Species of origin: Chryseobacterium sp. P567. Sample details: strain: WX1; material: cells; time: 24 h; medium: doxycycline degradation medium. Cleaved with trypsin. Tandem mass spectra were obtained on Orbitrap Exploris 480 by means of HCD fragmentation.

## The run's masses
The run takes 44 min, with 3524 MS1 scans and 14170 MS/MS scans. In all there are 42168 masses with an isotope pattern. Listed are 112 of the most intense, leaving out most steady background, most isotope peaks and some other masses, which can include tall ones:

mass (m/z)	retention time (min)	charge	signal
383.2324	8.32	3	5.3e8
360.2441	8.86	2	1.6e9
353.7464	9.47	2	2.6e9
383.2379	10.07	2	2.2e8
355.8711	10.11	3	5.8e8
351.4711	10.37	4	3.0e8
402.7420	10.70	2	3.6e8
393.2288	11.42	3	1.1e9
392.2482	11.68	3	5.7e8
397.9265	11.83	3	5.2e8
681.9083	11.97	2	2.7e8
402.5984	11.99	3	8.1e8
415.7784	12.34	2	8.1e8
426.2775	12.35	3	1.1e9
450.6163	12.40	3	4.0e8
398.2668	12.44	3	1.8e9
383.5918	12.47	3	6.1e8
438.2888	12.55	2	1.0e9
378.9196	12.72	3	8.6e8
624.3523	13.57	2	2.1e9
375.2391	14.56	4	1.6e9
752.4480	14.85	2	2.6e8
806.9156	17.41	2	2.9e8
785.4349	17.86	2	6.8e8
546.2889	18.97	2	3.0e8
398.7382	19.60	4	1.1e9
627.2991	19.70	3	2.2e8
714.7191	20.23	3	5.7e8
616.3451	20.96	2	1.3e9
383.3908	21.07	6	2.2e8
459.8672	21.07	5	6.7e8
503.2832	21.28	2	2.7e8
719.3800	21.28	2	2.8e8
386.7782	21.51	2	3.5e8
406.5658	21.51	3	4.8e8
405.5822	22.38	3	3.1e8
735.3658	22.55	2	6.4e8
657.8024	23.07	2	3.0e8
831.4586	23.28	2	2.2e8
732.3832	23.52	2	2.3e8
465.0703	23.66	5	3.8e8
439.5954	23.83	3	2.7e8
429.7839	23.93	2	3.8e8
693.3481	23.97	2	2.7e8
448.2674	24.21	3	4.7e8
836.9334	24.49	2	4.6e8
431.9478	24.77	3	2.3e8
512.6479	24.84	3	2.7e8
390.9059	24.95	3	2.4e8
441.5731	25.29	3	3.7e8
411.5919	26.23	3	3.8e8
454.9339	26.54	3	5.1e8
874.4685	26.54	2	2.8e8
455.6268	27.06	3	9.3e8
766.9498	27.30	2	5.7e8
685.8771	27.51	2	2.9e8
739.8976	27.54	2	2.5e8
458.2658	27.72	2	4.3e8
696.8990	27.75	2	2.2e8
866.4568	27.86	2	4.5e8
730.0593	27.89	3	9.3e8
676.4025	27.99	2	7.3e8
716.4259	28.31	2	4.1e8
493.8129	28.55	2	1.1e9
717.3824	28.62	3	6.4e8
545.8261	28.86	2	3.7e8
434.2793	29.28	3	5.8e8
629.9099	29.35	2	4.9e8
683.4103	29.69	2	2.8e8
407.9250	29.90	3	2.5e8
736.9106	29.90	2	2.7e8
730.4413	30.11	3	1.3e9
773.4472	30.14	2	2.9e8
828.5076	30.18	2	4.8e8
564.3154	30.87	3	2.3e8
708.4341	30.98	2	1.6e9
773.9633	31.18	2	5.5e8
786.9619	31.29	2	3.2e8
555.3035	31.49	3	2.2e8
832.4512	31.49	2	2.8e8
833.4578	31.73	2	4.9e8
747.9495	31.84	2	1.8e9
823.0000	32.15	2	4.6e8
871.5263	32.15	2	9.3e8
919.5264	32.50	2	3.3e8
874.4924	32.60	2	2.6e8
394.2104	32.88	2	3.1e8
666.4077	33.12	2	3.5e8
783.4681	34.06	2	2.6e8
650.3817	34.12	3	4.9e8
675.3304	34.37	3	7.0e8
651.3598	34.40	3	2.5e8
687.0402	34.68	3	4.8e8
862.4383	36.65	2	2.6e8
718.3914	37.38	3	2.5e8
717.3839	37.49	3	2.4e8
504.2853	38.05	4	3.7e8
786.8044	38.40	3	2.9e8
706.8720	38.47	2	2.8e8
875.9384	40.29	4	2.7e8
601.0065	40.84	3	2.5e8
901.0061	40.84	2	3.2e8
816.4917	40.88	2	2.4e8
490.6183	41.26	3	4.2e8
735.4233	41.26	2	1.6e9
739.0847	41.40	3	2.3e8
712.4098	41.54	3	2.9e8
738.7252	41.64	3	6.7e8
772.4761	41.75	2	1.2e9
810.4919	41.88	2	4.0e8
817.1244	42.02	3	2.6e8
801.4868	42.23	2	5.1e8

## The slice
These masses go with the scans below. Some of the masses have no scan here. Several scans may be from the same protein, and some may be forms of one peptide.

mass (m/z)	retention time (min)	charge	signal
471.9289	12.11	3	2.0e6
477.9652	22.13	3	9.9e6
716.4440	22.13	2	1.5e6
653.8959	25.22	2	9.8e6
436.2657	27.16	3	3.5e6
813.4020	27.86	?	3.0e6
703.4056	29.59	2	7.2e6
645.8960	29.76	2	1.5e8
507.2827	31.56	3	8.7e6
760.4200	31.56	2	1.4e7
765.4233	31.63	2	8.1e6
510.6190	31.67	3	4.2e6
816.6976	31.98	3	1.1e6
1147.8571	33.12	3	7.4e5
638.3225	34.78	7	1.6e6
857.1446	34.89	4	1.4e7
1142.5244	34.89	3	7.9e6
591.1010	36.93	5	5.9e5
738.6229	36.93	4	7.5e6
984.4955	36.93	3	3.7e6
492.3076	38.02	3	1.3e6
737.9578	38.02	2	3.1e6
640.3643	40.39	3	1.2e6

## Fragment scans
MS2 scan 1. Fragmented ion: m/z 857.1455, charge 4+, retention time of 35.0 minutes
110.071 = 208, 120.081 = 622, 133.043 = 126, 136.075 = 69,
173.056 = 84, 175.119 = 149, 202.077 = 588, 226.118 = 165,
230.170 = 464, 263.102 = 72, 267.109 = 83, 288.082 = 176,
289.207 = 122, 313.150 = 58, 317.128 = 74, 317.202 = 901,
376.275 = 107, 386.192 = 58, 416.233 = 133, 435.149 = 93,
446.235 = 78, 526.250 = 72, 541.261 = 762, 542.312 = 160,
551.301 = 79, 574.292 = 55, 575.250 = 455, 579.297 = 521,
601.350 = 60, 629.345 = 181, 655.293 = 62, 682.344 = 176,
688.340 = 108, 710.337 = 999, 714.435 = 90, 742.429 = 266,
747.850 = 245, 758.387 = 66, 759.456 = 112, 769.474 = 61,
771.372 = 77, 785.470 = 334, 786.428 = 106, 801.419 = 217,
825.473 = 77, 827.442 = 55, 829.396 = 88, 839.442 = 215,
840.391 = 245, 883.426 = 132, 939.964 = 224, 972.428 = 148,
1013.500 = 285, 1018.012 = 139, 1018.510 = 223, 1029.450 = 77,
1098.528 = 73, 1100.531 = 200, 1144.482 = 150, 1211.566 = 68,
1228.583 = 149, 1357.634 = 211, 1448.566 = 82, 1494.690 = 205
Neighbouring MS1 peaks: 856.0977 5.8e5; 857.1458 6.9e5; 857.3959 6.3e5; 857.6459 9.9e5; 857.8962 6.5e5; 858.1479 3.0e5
Peak assignments: 175.119 [y1]; 446.235 [y4]; 574.292 [y5]; 688.340 [y6]; 801.419 [y7]; 1013.500 [y9]; 1100.531 [y10]; 1228.583 [y11]; 1357.634 [y12]; 1494.690 [y13]; 747.850 [y13^2]; 883.426 [y16^2]; 939.964 [y17^2]; 1018.012 [y19^2]; 416.233 [b2]; 579.297 [b3]; 710.337 [b4]; 972.428 [b6]; 1029.450 [b7]; 1144.482 [b8]; 1448.566 [b11]; 1211.566 [y11-17]; 551.301 [a3]; 682.344 [a4]; 173.056 [internal N[Deamidated]G]; 263.102 [internal FN[Deamidated]]; 267.109 [internal HE]; 288.082 [internal N[Deamidated]GD]; 313.150 [internal QSP]; 317.128 [internal C[Carbamidomethyl]GV]; 435.149 [internal FN[Deamidated]GD]; 110.071 [imm H]; 120.081 [imm F]; 133.043 [imm C(cam)]; 136.075 [imm Y]; 230.170 [tag ion]; 1018.510 [y19^2 isotope]
Putative IDs:
1. [TMT6plex]-GEYMFN[Deamidated]GDSC[Carbamidomethyl]GVISAIHEQSPDINQGVDR: 0.98
From: S-adenosylmethionine synthase (metK, A0A411DNV9, Chryseobacterium indologenes)

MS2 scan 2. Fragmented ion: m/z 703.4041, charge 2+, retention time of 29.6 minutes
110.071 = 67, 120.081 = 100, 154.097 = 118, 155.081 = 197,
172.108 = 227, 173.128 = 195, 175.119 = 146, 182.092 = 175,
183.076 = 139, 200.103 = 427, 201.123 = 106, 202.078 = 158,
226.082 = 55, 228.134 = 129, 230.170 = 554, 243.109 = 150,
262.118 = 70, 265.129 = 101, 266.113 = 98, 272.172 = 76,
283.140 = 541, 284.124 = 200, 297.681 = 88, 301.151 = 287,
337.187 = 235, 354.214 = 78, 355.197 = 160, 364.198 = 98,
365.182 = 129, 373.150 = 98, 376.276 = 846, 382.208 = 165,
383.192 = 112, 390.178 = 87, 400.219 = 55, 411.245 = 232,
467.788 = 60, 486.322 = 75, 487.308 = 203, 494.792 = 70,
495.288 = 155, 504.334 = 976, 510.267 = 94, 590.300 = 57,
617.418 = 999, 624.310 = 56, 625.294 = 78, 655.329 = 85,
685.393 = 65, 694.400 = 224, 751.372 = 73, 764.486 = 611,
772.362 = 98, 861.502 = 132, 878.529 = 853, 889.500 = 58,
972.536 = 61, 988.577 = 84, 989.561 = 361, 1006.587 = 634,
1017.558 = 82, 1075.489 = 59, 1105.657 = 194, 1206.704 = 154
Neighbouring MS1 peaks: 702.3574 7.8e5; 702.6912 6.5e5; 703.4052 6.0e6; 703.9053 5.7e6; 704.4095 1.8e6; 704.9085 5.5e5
Peak assignments: 376.276 [y1]; 504.334 [y2]; 617.418 [y3]; 764.486 [y4]; 878.529 [y5]; 1006.587 [y6]; 1105.657 [y7]; 1206.704 [y8]; 200.103 [b2]; 301.151 [b3]; 400.219 [b4]; 486.322 [y2-18]; 487.308 [y2-17]; 861.502 [y5-17]; 989.561 [y6-17]; 495.288 [y6-17^2]; 182.092 [b2-18]; 183.076 [b2-17]; 283.140 [b3-18]; 284.124 [b3-17]; 382.208 [b4-18]; 383.192 [b4-17]; 510.267 [b5-18]; 624.310 [b6-18]; 625.294 [b6-17]; 772.362 [b7-17]; 172.108 [a2]; 694.400 [parent-18^2]; 173.128 [internal TV-28]; 201.123 [internal TV]; 228.134 [internal VQ]; 243.109 [internal QN]; 262.118 [internal NF]; 390.178 [internal QNF]; 120.081 [imm F]; 230.170 [tag ion]
Putative IDs:
1. QATVQNFLQK[TMT6plex]: 0.99
From: DNA helicase RecQ (recQ, A0A5R9PSX4, Chryseobacterium indologenes)

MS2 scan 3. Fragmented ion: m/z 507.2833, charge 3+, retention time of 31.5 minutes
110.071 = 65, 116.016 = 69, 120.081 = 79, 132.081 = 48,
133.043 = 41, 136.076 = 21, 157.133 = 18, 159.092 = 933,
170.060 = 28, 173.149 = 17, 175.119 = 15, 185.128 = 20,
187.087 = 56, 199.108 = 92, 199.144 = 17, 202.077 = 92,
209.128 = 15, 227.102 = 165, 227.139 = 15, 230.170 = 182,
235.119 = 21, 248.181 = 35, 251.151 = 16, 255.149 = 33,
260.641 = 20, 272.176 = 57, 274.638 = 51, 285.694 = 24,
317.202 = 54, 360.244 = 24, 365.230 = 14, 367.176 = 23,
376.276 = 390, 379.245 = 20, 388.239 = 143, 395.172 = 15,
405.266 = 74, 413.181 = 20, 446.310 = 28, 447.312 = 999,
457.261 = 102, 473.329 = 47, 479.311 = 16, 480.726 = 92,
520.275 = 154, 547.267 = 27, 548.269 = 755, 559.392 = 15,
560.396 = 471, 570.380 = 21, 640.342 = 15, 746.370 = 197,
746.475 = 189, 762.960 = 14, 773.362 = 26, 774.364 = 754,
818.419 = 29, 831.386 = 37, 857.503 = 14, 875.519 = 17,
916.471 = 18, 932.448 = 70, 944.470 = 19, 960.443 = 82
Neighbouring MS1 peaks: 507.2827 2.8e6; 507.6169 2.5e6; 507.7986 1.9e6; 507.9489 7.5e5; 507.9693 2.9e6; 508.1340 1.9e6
Peak assignments: 376.276 [y1]; 447.312 [y2]; 560.396 [y3]; 746.475 [y4]; 875.519 [y5]; 317.202 [b1]; 388.239 [b2]; 548.269 [b3]; 774.364 [b5]; 960.443 [b6]; 365.230 [y4-17^2]; 857.503 [y5-18]; 360.244 [a2]; 520.275 [a3]; 746.370 [a5]; 932.448 [a6]; 157.133 [internal LA-28]; 185.128 [internal LA]; 199.108 [internal PE-28]; 227.102 [internal PE]; 395.172 [internal PEW-18]; 413.181 [internal PEW]; 133.043 [imm C(cam)]; 159.092 [imm W]; 230.170 [tag ion]
Putative IDs:
1. [TMT6plex]-SAC[Carbamidomethyl]PEWLAK[TMT6plex]: 0.99
From: Aminotransferase (EU348_21320, A0A411DT94, Chryseobacterium indologenes)

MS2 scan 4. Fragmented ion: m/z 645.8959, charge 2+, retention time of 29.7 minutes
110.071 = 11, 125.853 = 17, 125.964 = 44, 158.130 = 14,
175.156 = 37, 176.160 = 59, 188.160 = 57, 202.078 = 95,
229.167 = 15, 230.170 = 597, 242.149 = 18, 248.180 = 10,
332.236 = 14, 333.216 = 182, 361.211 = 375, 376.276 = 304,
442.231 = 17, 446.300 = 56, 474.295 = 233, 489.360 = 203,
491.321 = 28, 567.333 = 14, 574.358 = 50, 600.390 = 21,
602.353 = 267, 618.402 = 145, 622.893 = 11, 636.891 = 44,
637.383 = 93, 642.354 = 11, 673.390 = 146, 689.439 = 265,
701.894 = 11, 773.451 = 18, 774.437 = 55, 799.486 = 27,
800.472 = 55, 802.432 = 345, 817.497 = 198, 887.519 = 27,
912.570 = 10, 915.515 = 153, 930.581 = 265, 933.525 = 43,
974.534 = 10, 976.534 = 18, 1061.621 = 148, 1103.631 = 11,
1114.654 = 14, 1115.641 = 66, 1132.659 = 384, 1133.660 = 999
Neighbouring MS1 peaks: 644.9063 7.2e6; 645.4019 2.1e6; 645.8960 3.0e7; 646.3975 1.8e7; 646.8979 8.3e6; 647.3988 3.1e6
Peak assignments: 376.276 [y1]; 489.360 [y2]; 618.402 [y3]; 689.439 [y4]; 817.497 [y5]; 930.581 [y6]; 361.211 [b1]; 474.295 [b2]; 602.353 [b3]; 673.390 [b4]; 802.432 [b5]; 915.515 [b6]; 600.390 [y3-18]; 799.486 [y5-18]; 800.472 [y5-17]; 912.570 [y6-18]; 333.216 [a1]; 446.300 [a2]; 574.358 [a3]; 774.437 [a5]; 887.519 [a6]; 636.891 [parent-18^2]; 637.383 [parent-17^2]; 242.149 [internal IQ]; 442.231 [internal IQAE]; 230.170 [tag ion]
Putative IDs:
1. [TMT6plex]-MIQAEIK[TMT6plex]: 0.50
2. [TMT6plex]-MLQAEIK[TMT6plex]: 0.50
Mass alone cannot separate the I and L versions.
From: Peptidase (AOB46_16595, A0A0N0ZUG8, Chryseobacterium indologenes)

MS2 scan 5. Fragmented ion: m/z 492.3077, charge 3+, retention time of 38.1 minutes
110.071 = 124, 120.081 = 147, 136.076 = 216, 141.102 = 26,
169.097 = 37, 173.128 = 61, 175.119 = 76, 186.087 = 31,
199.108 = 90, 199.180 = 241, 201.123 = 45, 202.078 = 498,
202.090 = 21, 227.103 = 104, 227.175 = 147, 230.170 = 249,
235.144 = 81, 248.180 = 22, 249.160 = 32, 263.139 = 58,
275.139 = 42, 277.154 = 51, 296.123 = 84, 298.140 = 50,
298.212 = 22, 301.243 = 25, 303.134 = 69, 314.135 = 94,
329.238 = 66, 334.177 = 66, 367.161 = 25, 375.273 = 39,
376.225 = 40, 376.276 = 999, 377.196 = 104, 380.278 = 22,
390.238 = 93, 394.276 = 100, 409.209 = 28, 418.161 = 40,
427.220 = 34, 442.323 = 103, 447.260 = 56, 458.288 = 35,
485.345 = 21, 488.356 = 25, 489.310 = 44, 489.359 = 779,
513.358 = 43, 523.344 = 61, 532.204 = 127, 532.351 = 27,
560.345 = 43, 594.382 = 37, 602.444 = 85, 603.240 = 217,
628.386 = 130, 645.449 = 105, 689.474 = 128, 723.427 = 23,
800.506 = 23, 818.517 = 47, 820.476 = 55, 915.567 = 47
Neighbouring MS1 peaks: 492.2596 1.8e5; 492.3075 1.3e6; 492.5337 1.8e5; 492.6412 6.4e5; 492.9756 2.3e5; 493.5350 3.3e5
Peak assignments: 376.276 [y1]; 489.359 [y2]; 602.444 [y3]; 689.474 [y4]; 818.517 [y5]; 915.567 [y6]; 458.288 [y6^2]; 227.175 [b2]; 390.238 [b3]; 489.310 [b4]; 560.345 [b5]; 800.506 [y5-18]; 199.180 [a2]; 532.351 [a5]; 141.102 [internal AP-28]; 169.097 [internal AP]; 173.128 [internal SL-28]; 199.108 [internal PE-28]; 201.123 [internal SL]; 227.103 [internal PE]; 235.144 [internal YV-28]; 249.160 [internal LY-28]; 263.139 [internal YV]; 277.154 [internal LY]; 296.123 [internal PES-18]; 298.140 [internal APE]; 314.135 [internal PES]; 334.177 [internal YVA]; 376.225 [internal LYV]; 427.220 [internal PESL]; 447.260 [internal LYVA]; 136.076 [imm Y]; 230.170 [tag ion]
Putative IDs:
1. LLYVAPESLIK[TMT6plex]: 0.99
From: DNA helicase RecQ (recQ, A0A5R9PSX4, Chryseobacterium indologenes)

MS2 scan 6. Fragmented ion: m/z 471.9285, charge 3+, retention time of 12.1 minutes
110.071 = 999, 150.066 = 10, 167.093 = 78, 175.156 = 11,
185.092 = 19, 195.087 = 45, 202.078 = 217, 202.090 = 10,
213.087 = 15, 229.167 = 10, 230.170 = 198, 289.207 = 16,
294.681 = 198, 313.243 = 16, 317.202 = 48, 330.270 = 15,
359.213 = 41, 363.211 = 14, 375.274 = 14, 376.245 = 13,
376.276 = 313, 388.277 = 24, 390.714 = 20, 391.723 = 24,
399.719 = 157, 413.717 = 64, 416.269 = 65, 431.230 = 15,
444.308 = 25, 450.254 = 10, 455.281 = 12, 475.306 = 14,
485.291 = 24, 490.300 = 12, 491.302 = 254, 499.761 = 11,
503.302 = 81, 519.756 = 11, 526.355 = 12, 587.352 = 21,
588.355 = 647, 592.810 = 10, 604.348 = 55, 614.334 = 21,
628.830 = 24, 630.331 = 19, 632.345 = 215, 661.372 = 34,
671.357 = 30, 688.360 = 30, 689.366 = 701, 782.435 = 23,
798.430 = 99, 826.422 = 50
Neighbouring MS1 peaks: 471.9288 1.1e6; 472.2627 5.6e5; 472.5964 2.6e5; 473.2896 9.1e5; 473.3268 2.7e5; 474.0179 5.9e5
Peak assignments: 376.276 [y1]; 491.302 [y2]; 588.355 [y3]; 294.681 [y3^2]; 363.211 [y4^2]; 782.435 [y5]; 391.723 [y5^2]; 499.761 [y7^2]; 317.202 [b1]; 416.269 [b2]; 503.302 [b3]; 632.345 [b4]; 689.366 [b5]; 826.422 [b6]; 413.717 [b6^2]; 519.756 [b8^2]; 485.291 [b3-18]; 614.334 [b4-18]; 671.357 [b5-18]; 289.207 [a1]; 388.277 [a2]; 475.306 [a3]; 604.348 [a4]; 661.372 [a5]; 798.430 [a6]; 167.093 [internal GH-28]; 185.092 [internal PD-28]; 195.087 [internal GH]; 213.087 [internal PD]; 110.071 [imm H]; 230.170 [tag ion]
Putative IDs:
1. [TMT6plex]-SVSEGHPDK[TMT6plex]: 0.99
From: S-adenosylmethionine synthase (metK, A0A411DNV9, Chryseobacterium indologenes)

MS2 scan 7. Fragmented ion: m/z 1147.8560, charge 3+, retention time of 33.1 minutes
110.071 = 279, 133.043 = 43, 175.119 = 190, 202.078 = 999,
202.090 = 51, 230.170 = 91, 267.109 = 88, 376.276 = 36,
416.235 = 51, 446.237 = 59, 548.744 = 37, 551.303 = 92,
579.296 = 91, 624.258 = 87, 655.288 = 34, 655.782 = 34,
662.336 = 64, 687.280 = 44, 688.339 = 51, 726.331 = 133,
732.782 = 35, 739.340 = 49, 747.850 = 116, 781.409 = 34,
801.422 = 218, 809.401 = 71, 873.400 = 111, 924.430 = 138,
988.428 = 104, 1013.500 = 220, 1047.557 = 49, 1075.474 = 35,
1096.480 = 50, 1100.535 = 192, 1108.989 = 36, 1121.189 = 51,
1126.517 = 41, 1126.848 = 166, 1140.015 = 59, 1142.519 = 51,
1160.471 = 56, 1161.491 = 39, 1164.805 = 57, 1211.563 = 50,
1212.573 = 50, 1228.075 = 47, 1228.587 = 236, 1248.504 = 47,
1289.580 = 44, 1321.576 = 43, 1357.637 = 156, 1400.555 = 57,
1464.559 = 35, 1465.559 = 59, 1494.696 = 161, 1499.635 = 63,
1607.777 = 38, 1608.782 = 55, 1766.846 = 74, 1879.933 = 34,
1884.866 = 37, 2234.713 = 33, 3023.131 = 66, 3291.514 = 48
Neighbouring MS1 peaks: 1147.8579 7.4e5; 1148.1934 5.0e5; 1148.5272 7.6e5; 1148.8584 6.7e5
Relative to scan 1, the neutral mass is about 15.99 Da heavier. Recurring here: that scan's y6, y7, y9, y10, y11, y12, y13 and y13^2. Moved by the same mass: scan 1's b4 to 726.331, b6 to 988.428, b8 to 1160.471, b11 to 1464.559.
Peak assignments: 175.119 [y1]; 446.237 [y4]; 688.339 [y6]; 801.422 [y7]; 1013.500 [y9]; 1100.535 [y10]; 1228.587 [y11]; 1357.637 [y12]; 1494.696 [y13]; 747.850 [y13^2]; 1607.777 [y14]; 416.235 [b2]; 579.296 [b3]; 726.331 [b4]; 873.400 [b5]; 988.428 [b6]; 1160.471 [b8]; 1464.559 [b11]; 1211.563 [y11-17]; 739.340 [y13-17^2]; 662.336 [b4-64]; 809.401 [b5-64]; 924.430 [b6-64]; 1096.480 [b8-64]; 1400.555 [b11-64]; 1499.635 [b12-64]; 551.303 [a3]; 1126.517 [parent-64^3]; 267.109 [internal HE]; 110.071 [imm H]; 133.043 [imm C(cam)]; 230.170 [tag ion]; 1212.573 [y11-17 isotope]; 1465.559 [b11 isotope]; 1608.782 [y14 isotope]
Putative IDs:
1. [TMT6plex]-GEYM[Oxidation]FN[Deamidated]GDSC[Carbamidomethyl]GVISAIHEQSPDINQGVDR: 0.98
From: S-adenosylmethionine synthase (metK, A0A411DNV9, Chryseobacterium indologenes)

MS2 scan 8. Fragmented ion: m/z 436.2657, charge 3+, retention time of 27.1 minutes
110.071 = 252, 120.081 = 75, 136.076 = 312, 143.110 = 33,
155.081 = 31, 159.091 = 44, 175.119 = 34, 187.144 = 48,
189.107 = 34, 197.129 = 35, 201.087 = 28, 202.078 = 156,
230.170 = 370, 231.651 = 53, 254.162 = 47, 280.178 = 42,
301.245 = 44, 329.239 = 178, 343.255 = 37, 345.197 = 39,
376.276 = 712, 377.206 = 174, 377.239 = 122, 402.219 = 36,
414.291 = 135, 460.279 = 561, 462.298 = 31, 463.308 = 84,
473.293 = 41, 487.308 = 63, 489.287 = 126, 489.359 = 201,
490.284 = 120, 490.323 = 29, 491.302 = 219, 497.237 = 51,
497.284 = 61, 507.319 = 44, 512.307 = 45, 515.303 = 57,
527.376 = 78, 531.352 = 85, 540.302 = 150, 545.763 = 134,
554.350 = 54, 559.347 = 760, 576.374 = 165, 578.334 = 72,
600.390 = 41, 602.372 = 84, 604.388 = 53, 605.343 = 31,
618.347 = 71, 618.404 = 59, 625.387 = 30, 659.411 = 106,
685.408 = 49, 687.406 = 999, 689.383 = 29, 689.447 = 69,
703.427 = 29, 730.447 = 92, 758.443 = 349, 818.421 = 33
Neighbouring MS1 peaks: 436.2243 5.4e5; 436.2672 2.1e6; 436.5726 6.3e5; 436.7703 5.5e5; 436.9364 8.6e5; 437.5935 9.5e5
Peak assignments: 376.276 [y1]; 489.359 [y2]; 618.404 [y3]; 689.447 [y4]; 377.206 [b1]; 490.284 [b2]; 618.347 [b3]; 689.383 [b4]; 818.421 [b5]; 600.390 [y3-18]; 554.350 [b3-64]; 625.387 [b4-64]; 462.298 [a2]; 230.170 [tag ion]
Putative IDs:
1. [TMT6plex]-M[Oxidation]IQAEIK[TMT6plex]: 0.50
2. [TMT6plex]-M[Oxidation]LQAEIK[TMT6plex]: 0.50
Mass alone cannot separate the I and L versions.
From: Peptidase (AOB46_16595, A0A0N0ZUG8, Chryseobacterium indologenes)

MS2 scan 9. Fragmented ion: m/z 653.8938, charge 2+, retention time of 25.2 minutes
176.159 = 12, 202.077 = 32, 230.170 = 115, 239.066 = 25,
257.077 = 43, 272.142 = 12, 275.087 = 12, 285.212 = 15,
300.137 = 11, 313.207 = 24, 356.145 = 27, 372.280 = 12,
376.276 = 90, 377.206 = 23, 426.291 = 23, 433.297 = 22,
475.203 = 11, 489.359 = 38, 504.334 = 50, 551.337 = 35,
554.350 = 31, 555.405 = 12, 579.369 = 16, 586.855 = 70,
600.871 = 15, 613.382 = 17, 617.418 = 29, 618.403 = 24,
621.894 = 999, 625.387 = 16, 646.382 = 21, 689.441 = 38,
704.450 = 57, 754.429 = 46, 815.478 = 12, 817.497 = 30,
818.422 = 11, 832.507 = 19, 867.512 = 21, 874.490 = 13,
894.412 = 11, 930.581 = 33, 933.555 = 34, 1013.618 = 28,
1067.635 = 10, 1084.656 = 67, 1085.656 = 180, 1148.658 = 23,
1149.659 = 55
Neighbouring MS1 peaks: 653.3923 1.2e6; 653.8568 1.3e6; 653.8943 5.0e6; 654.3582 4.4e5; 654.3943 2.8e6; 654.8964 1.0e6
Peak assignments: 376.276 [y1]; 489.359 [y2]; 618.403 [y3]; 689.441 [y4]; 817.497 [y5]; 930.581 [y6]; 377.206 [b1]; 818.422 [b5]; 426.291 [b2-64]; 554.350 [b3-64]; 625.387 [b4-64]; 754.429 [b5-64]; 867.512 [b6-64]; 621.894 [parent-64^2]; 230.170 [tag ion]
Putative IDs:
1. [TMT6plex]-M[Oxidation]IQAEIK[TMT6plex]: 0.45
2. [TMT6plex]-M[Oxidation]LQAEIK[TMT6plex]: 0.45
Mass alone cannot separate the I and L versions.
From: Peptidase (AOB46_16595, A0A0N0ZUG8, Chryseobacterium indologenes)

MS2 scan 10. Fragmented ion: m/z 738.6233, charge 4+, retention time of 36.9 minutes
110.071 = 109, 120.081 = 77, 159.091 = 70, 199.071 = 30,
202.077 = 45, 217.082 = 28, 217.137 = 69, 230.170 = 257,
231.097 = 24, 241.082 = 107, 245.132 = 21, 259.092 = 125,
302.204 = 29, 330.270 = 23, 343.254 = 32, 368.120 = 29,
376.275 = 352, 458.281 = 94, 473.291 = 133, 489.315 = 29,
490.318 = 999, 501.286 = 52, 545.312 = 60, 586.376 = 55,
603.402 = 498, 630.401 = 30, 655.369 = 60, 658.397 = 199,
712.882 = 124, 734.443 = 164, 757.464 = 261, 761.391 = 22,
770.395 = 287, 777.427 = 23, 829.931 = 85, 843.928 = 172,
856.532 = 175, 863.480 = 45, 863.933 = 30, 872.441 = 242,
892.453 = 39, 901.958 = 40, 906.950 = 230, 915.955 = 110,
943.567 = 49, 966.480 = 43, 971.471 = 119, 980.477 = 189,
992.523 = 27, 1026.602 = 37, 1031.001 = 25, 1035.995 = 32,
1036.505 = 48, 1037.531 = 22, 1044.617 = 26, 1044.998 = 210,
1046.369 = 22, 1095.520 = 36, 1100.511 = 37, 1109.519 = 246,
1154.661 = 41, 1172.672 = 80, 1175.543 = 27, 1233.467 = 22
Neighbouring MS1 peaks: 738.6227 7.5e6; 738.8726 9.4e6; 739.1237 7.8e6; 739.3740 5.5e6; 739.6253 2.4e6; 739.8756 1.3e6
Peak assignments: 376.275 [y1]; 490.318 [y2]; 603.402 [y3]; 302.204 [y3^2]; 734.443 [y4]; 863.480 [y5]; 992.523 [y6]; 343.254 [b1]; 458.281 [b2]; 545.312 [b3]; 658.397 [b4]; 757.464 [b5]; 856.532 [b6]; 943.567 [b7]; 1044.617 [b8]; 1172.672 [b9]; 655.369 [b10^2]; 712.882 [b11^2]; 770.395 [b12^2]; 843.928 [b13^2]; 872.441 [b14^2]; 915.955 [b15^2]; 980.477 [b16^2]; 1044.998 [b17^2]; 1109.519 [b18^2]; 473.291 [y2-17]; 586.376 [y3-17]; 1026.602 [b8-18]; 1154.661 [b9-18]; 761.391 [b12-18^2]; 863.933 [b14-17^2]; 906.950 [b15-18^2]; 971.471 [b16-18^2]; 1035.995 [b17-18^2]; 1100.511 [b18-18^2]; 630.401 [a4]; 199.071 [internal SE-18]; 217.082 [internal SE]; 217.137 [internal ML-28]; 231.097 [internal EE-28]; 241.082 [internal EE-18]; 245.132 [internal ML]; 259.092 [internal EE]; 368.120 [internal HDD]; 110.071 [imm H]; 120.081 [imm F]; 230.170 [tag ion]; 1036.505 [b17-18^2 isotope]
Putative IDs:
1. [TMT6plex]-IDSIVVSTQHDDFGSEEEMLNK[TMT6plex]: 0.99
From: a variant or close relative of S-adenosylmethionine synthase (metK, A0A411DNV9, Chryseobacterium indologenes)

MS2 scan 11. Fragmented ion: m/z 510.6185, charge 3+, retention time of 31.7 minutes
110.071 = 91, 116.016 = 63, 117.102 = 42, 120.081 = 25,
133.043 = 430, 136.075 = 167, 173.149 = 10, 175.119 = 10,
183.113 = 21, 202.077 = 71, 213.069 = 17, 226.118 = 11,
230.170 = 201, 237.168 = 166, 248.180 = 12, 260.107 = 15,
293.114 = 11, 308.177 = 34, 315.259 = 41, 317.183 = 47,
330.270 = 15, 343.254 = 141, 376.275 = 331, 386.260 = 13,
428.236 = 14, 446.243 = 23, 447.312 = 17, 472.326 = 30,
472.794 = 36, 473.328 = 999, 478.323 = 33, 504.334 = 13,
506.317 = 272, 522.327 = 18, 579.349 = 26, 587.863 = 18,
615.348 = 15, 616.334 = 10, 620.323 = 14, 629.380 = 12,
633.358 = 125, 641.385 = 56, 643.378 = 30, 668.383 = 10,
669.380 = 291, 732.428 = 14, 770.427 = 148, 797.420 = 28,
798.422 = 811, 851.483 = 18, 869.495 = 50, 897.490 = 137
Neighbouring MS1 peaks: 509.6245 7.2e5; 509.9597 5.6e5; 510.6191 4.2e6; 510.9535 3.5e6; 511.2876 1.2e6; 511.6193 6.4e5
Peak assignments: 376.275 [y1]; 473.328 [y2]; 237.168 [y2^2]; 633.358 [y3]; 317.183 [y3^2]; 732.428 [y4]; 343.254 [b1]; 506.317 [b2]; 669.380 [b3]; 798.422 [b4]; 897.490 [b5]; 615.348 [y3-18]; 616.334 [y3-17]; 315.259 [a1]; 478.323 [a2]; 641.385 [a3]; 770.427 [a4]; 869.495 [a5]; 260.107 [internal VC[Carbamidomethyl]]; 293.114 [internal YE]; 133.043 [imm C(cam)]; 136.075 [imm Y]; 230.170 [tag ion]
Putative IDs:
1. [TMT6plex]-LYYEVC[Carbamidomethyl]PK[TMT6plex]: 0.99
From: DNA helicase RecQ (recQ, A0A5R9PSX4, Chryseobacterium indologenes)

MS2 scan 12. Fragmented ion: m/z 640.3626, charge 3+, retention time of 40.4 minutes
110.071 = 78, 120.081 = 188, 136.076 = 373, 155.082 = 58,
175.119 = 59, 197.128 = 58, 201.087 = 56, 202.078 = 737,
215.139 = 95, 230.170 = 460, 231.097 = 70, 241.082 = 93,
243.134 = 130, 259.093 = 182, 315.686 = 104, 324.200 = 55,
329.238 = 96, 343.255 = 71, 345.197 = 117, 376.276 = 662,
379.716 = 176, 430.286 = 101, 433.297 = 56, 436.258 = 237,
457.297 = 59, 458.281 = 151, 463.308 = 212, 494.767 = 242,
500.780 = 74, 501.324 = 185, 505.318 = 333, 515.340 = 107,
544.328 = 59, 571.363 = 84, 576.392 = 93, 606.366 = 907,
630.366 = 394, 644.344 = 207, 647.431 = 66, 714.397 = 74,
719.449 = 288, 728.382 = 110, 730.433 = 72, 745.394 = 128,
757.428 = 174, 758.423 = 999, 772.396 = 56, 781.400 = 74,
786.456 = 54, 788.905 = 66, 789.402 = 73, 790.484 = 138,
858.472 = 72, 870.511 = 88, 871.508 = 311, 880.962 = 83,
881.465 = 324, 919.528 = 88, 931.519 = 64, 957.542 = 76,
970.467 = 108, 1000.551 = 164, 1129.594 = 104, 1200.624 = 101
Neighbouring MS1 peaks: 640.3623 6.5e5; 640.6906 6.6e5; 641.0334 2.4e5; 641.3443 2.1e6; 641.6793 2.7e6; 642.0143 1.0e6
Peak assignments: 376.276 [y1]; 505.318 [y2]; 606.366 [y3]; 719.449 [y4]; 790.484 [y5]; 919.528 [y6]; 745.394 [y11^2]; 329.238 [b1]; 430.286 [b2]; 501.324 [b3]; 630.366 [b4]; 758.423 [b5]; 871.508 [b6]; 1000.551 [b7]; 1129.594 [b8]; 1200.624 [b9]; 730.433 [a5]; 197.128 [internal IT-18]; 201.087 [internal AE]; 215.139 [internal IT]; 231.097 [internal TE]; 241.082 [internal EE-18]; 243.134 [internal LE]; 259.093 [internal EE]; 230.170 [tag ion]
Putative IDs:
1. [TMT6plex]-VTAEQLEEAITEK[TMT6plex]: 0.99
From: Aminotransferase (EU348_21320, A0A411DT94, Chryseobacterium indologenes)

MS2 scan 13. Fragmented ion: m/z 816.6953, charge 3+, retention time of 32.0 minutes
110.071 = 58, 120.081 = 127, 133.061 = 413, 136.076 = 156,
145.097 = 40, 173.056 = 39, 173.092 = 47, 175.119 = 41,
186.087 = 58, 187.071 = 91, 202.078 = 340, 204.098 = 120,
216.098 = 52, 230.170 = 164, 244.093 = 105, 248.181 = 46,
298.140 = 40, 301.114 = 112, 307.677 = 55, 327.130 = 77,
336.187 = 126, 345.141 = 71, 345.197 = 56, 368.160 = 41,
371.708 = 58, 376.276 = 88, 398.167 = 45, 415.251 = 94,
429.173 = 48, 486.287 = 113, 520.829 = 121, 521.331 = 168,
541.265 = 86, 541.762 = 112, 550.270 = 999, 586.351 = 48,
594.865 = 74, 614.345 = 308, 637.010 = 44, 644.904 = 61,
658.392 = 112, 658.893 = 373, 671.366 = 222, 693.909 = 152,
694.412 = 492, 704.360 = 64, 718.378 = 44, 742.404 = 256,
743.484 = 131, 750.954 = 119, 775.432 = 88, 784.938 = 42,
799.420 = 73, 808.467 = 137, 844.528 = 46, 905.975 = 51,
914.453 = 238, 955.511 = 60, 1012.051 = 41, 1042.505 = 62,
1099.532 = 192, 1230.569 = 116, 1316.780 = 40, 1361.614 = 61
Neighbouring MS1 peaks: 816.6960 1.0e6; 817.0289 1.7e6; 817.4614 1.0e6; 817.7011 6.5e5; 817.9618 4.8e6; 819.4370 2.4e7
Peak assignments: 133.061 [y1]; 204.098 [y2]; 415.251 [b2]; 486.287 [b3]; 614.345 [b4]; 671.366 [b5]; 742.404 [b6]; 799.420 [b7]; 914.453 [b8]; 1042.505 [b9]; 1099.532 [b10]; 1230.569 [b11]; 1361.614 [b12]; 186.087 [y2-18]; 187.071 [y2-17]; 586.351 [a4]; 244.093 [internal AGD]; 301.114 [internal GDQ]; 327.130 [internal TNE-18]; 345.141 [internal TNE]; 368.160 [internal FGY]; 120.081 [imm F]; 136.076 [imm Y]; 230.170 [tag ion]
Putative IDs:
1. [TMT6plex]-ANAQGAGDQGMMFGYATNETAN: 0.99
From: S-adenosylmethionine synthase (metK, A0A411DNV9, Chryseobacterium indologenes)

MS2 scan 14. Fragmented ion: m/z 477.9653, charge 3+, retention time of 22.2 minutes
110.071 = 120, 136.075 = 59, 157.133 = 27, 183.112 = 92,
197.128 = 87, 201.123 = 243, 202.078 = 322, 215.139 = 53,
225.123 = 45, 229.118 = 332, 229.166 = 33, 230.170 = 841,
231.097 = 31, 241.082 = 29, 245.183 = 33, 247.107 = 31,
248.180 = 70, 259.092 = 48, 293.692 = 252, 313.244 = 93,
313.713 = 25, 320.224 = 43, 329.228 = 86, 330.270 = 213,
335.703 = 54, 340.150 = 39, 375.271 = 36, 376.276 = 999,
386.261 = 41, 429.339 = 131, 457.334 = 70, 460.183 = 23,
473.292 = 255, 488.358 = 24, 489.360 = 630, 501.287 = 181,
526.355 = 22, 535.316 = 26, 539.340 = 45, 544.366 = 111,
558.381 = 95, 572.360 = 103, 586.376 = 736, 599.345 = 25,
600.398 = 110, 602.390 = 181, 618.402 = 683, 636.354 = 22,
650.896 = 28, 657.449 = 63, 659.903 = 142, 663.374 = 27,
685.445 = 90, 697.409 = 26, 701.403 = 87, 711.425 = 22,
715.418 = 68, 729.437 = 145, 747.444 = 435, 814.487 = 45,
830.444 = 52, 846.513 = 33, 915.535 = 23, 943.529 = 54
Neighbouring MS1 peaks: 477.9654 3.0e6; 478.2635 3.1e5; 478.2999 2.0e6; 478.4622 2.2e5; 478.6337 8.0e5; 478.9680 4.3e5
Peak assignments: 376.276 [y1]; 489.360 [y2]; 245.183 [y2^2]; 618.402 [y3]; 747.444 [y4]; 846.513 [y5]; 602.390 [y6^2]; 659.903 [y7^2]; 229.118 [b2]; 586.376 [b3]; 293.692 [b3^2]; 685.445 [b4]; 814.487 [b5]; 943.529 [b6]; 600.398 [y3-18]; 729.437 [y4-18]; 650.896 [y7-18^2]; 201.123 [a2]; 558.381 [a3]; 657.449 [a4]; 915.535 [a6]; 231.097 [internal EE-28]; 241.082 [internal EE-18]; 259.092 [internal EE]; 429.339 [internal K[TMT6plex]V-28]; 457.334 [internal K[TMT6plex]V]; 473.292 [internal DK[TMT6plex]]; 572.360 [internal DK[TMT6plex]V]; 701.403 [internal DK[TMT6plex]VE]; 715.418 [internal K[TMT6plex]VEE]; 230.170 [tag ion]
Putative IDs:
1. LDK[TMT6plex]VEEIK[TMT6plex]: 0.99
From: S-adenosylmethionine synthase (metK, A0A411DNV9, Chryseobacterium indologenes)

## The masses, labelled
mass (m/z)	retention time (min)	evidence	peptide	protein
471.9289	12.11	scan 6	[TMT6plex]-SVSEGHPDK[TMT6plex]	metK
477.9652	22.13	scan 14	LDK[TMT6plex]VEEIK[TMT6plex]	metK
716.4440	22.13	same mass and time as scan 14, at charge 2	LDK[TMT6plex]VEEIK[TMT6plex]	metK
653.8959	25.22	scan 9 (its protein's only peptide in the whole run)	[TMT6plex]-M[Oxidation]IQAEIK[TMT6plex] (I or L uncertain)	Peptidase (A0A0N0ZUG8) (rests on one peptide)
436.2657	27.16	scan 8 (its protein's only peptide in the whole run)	[TMT6plex]-M[Oxidation]IQAEIK[TMT6plex] (I or L uncertain)	Peptidase (A0A0N0ZUG8) (rests on one peptide)
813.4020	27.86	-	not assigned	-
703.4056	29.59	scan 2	QATVQNFLQK[TMT6plex]	recQ
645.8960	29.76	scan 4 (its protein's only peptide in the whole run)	[TMT6plex]-MIQAEIK[TMT6plex] (I or L uncertain)	Peptidase (A0A0N0ZUG8) (rests on one peptide)
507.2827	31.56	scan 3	[TMT6plex]-SAC[Carbamidomethyl]PEWLAK[TMT6plex]	Aminotransferase (A0A411DT94)
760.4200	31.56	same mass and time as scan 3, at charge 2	[TMT6plex]-SAC[Carbamidomethyl]PEWLAK[TMT6plex]	Aminotransferase (A0A411DT94)
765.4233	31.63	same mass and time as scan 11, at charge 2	[TMT6plex]-LYYEVC[Carbamidomethyl]PK[TMT6plex]	recQ
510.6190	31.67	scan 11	[TMT6plex]-LYYEVC[Carbamidomethyl]PK[TMT6plex]	recQ
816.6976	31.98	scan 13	[TMT6plex]-ANAQGAGDQGMMFGYATNETAN	metK
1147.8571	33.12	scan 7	[TMT6plex]-GEYM[Oxidation]FN[Deamidated]GDSC[Carbamidomethyl]GVISAIHEQSPDINQGVDR	metK
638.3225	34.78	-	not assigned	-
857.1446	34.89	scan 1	[TMT6plex]-GEYMFN[Deamidated]GDSC[Carbamidomethyl]GVISAIHEQSPDINQGVDR	metK
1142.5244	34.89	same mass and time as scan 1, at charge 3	[TMT6plex]-GEYMFN[Deamidated]GDSC[Carbamidomethyl]GVISAIHEQSPDINQGVDR	metK
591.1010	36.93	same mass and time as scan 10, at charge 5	[TMT6plex]-IDSIVVSTQHDDFGSEEEMLNK[TMT6plex]	a variant or close relative of metK
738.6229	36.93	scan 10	[TMT6plex]-IDSIVVSTQHDDFGSEEEMLNK[TMT6plex]	a variant or close relative of metK
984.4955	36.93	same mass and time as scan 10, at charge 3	[TMT6plex]-IDSIVVSTQHDDFGSEEEMLNK[TMT6plex]	a variant or close relative of metK
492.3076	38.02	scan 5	LLYVAPESLIK[TMT6plex]	recQ
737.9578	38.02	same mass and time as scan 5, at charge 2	LLYVAPESLIK[TMT6plex]	recQ
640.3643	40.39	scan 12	[TMT6plex]-VTAEQLEEAITEK[TMT6plex]	Aminotransferase (A0A411DT94)

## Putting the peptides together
- Scans 1, 6, 7, 10, 13 and 14: 5 peptides of S-adenosylmethionine synthase (metK, A0A411DNV9, Chryseobacterium indologenes) or of its close relatives.
- Scans 2, 5 and 11: 3 peptides of DNA helicase RecQ (recQ, A0A5R9PSX4, Chryseobacterium indologenes). These scans cover residues 116-126, 211-218 and 476-485 of its 734 residues.
- Scans 3 and 12: 2 peptides of Aminotransferase (EU348_21320, A0A411DT94, Chryseobacterium indologenes). These scans cover residues 152-164 and 249-257 of its 397 residues.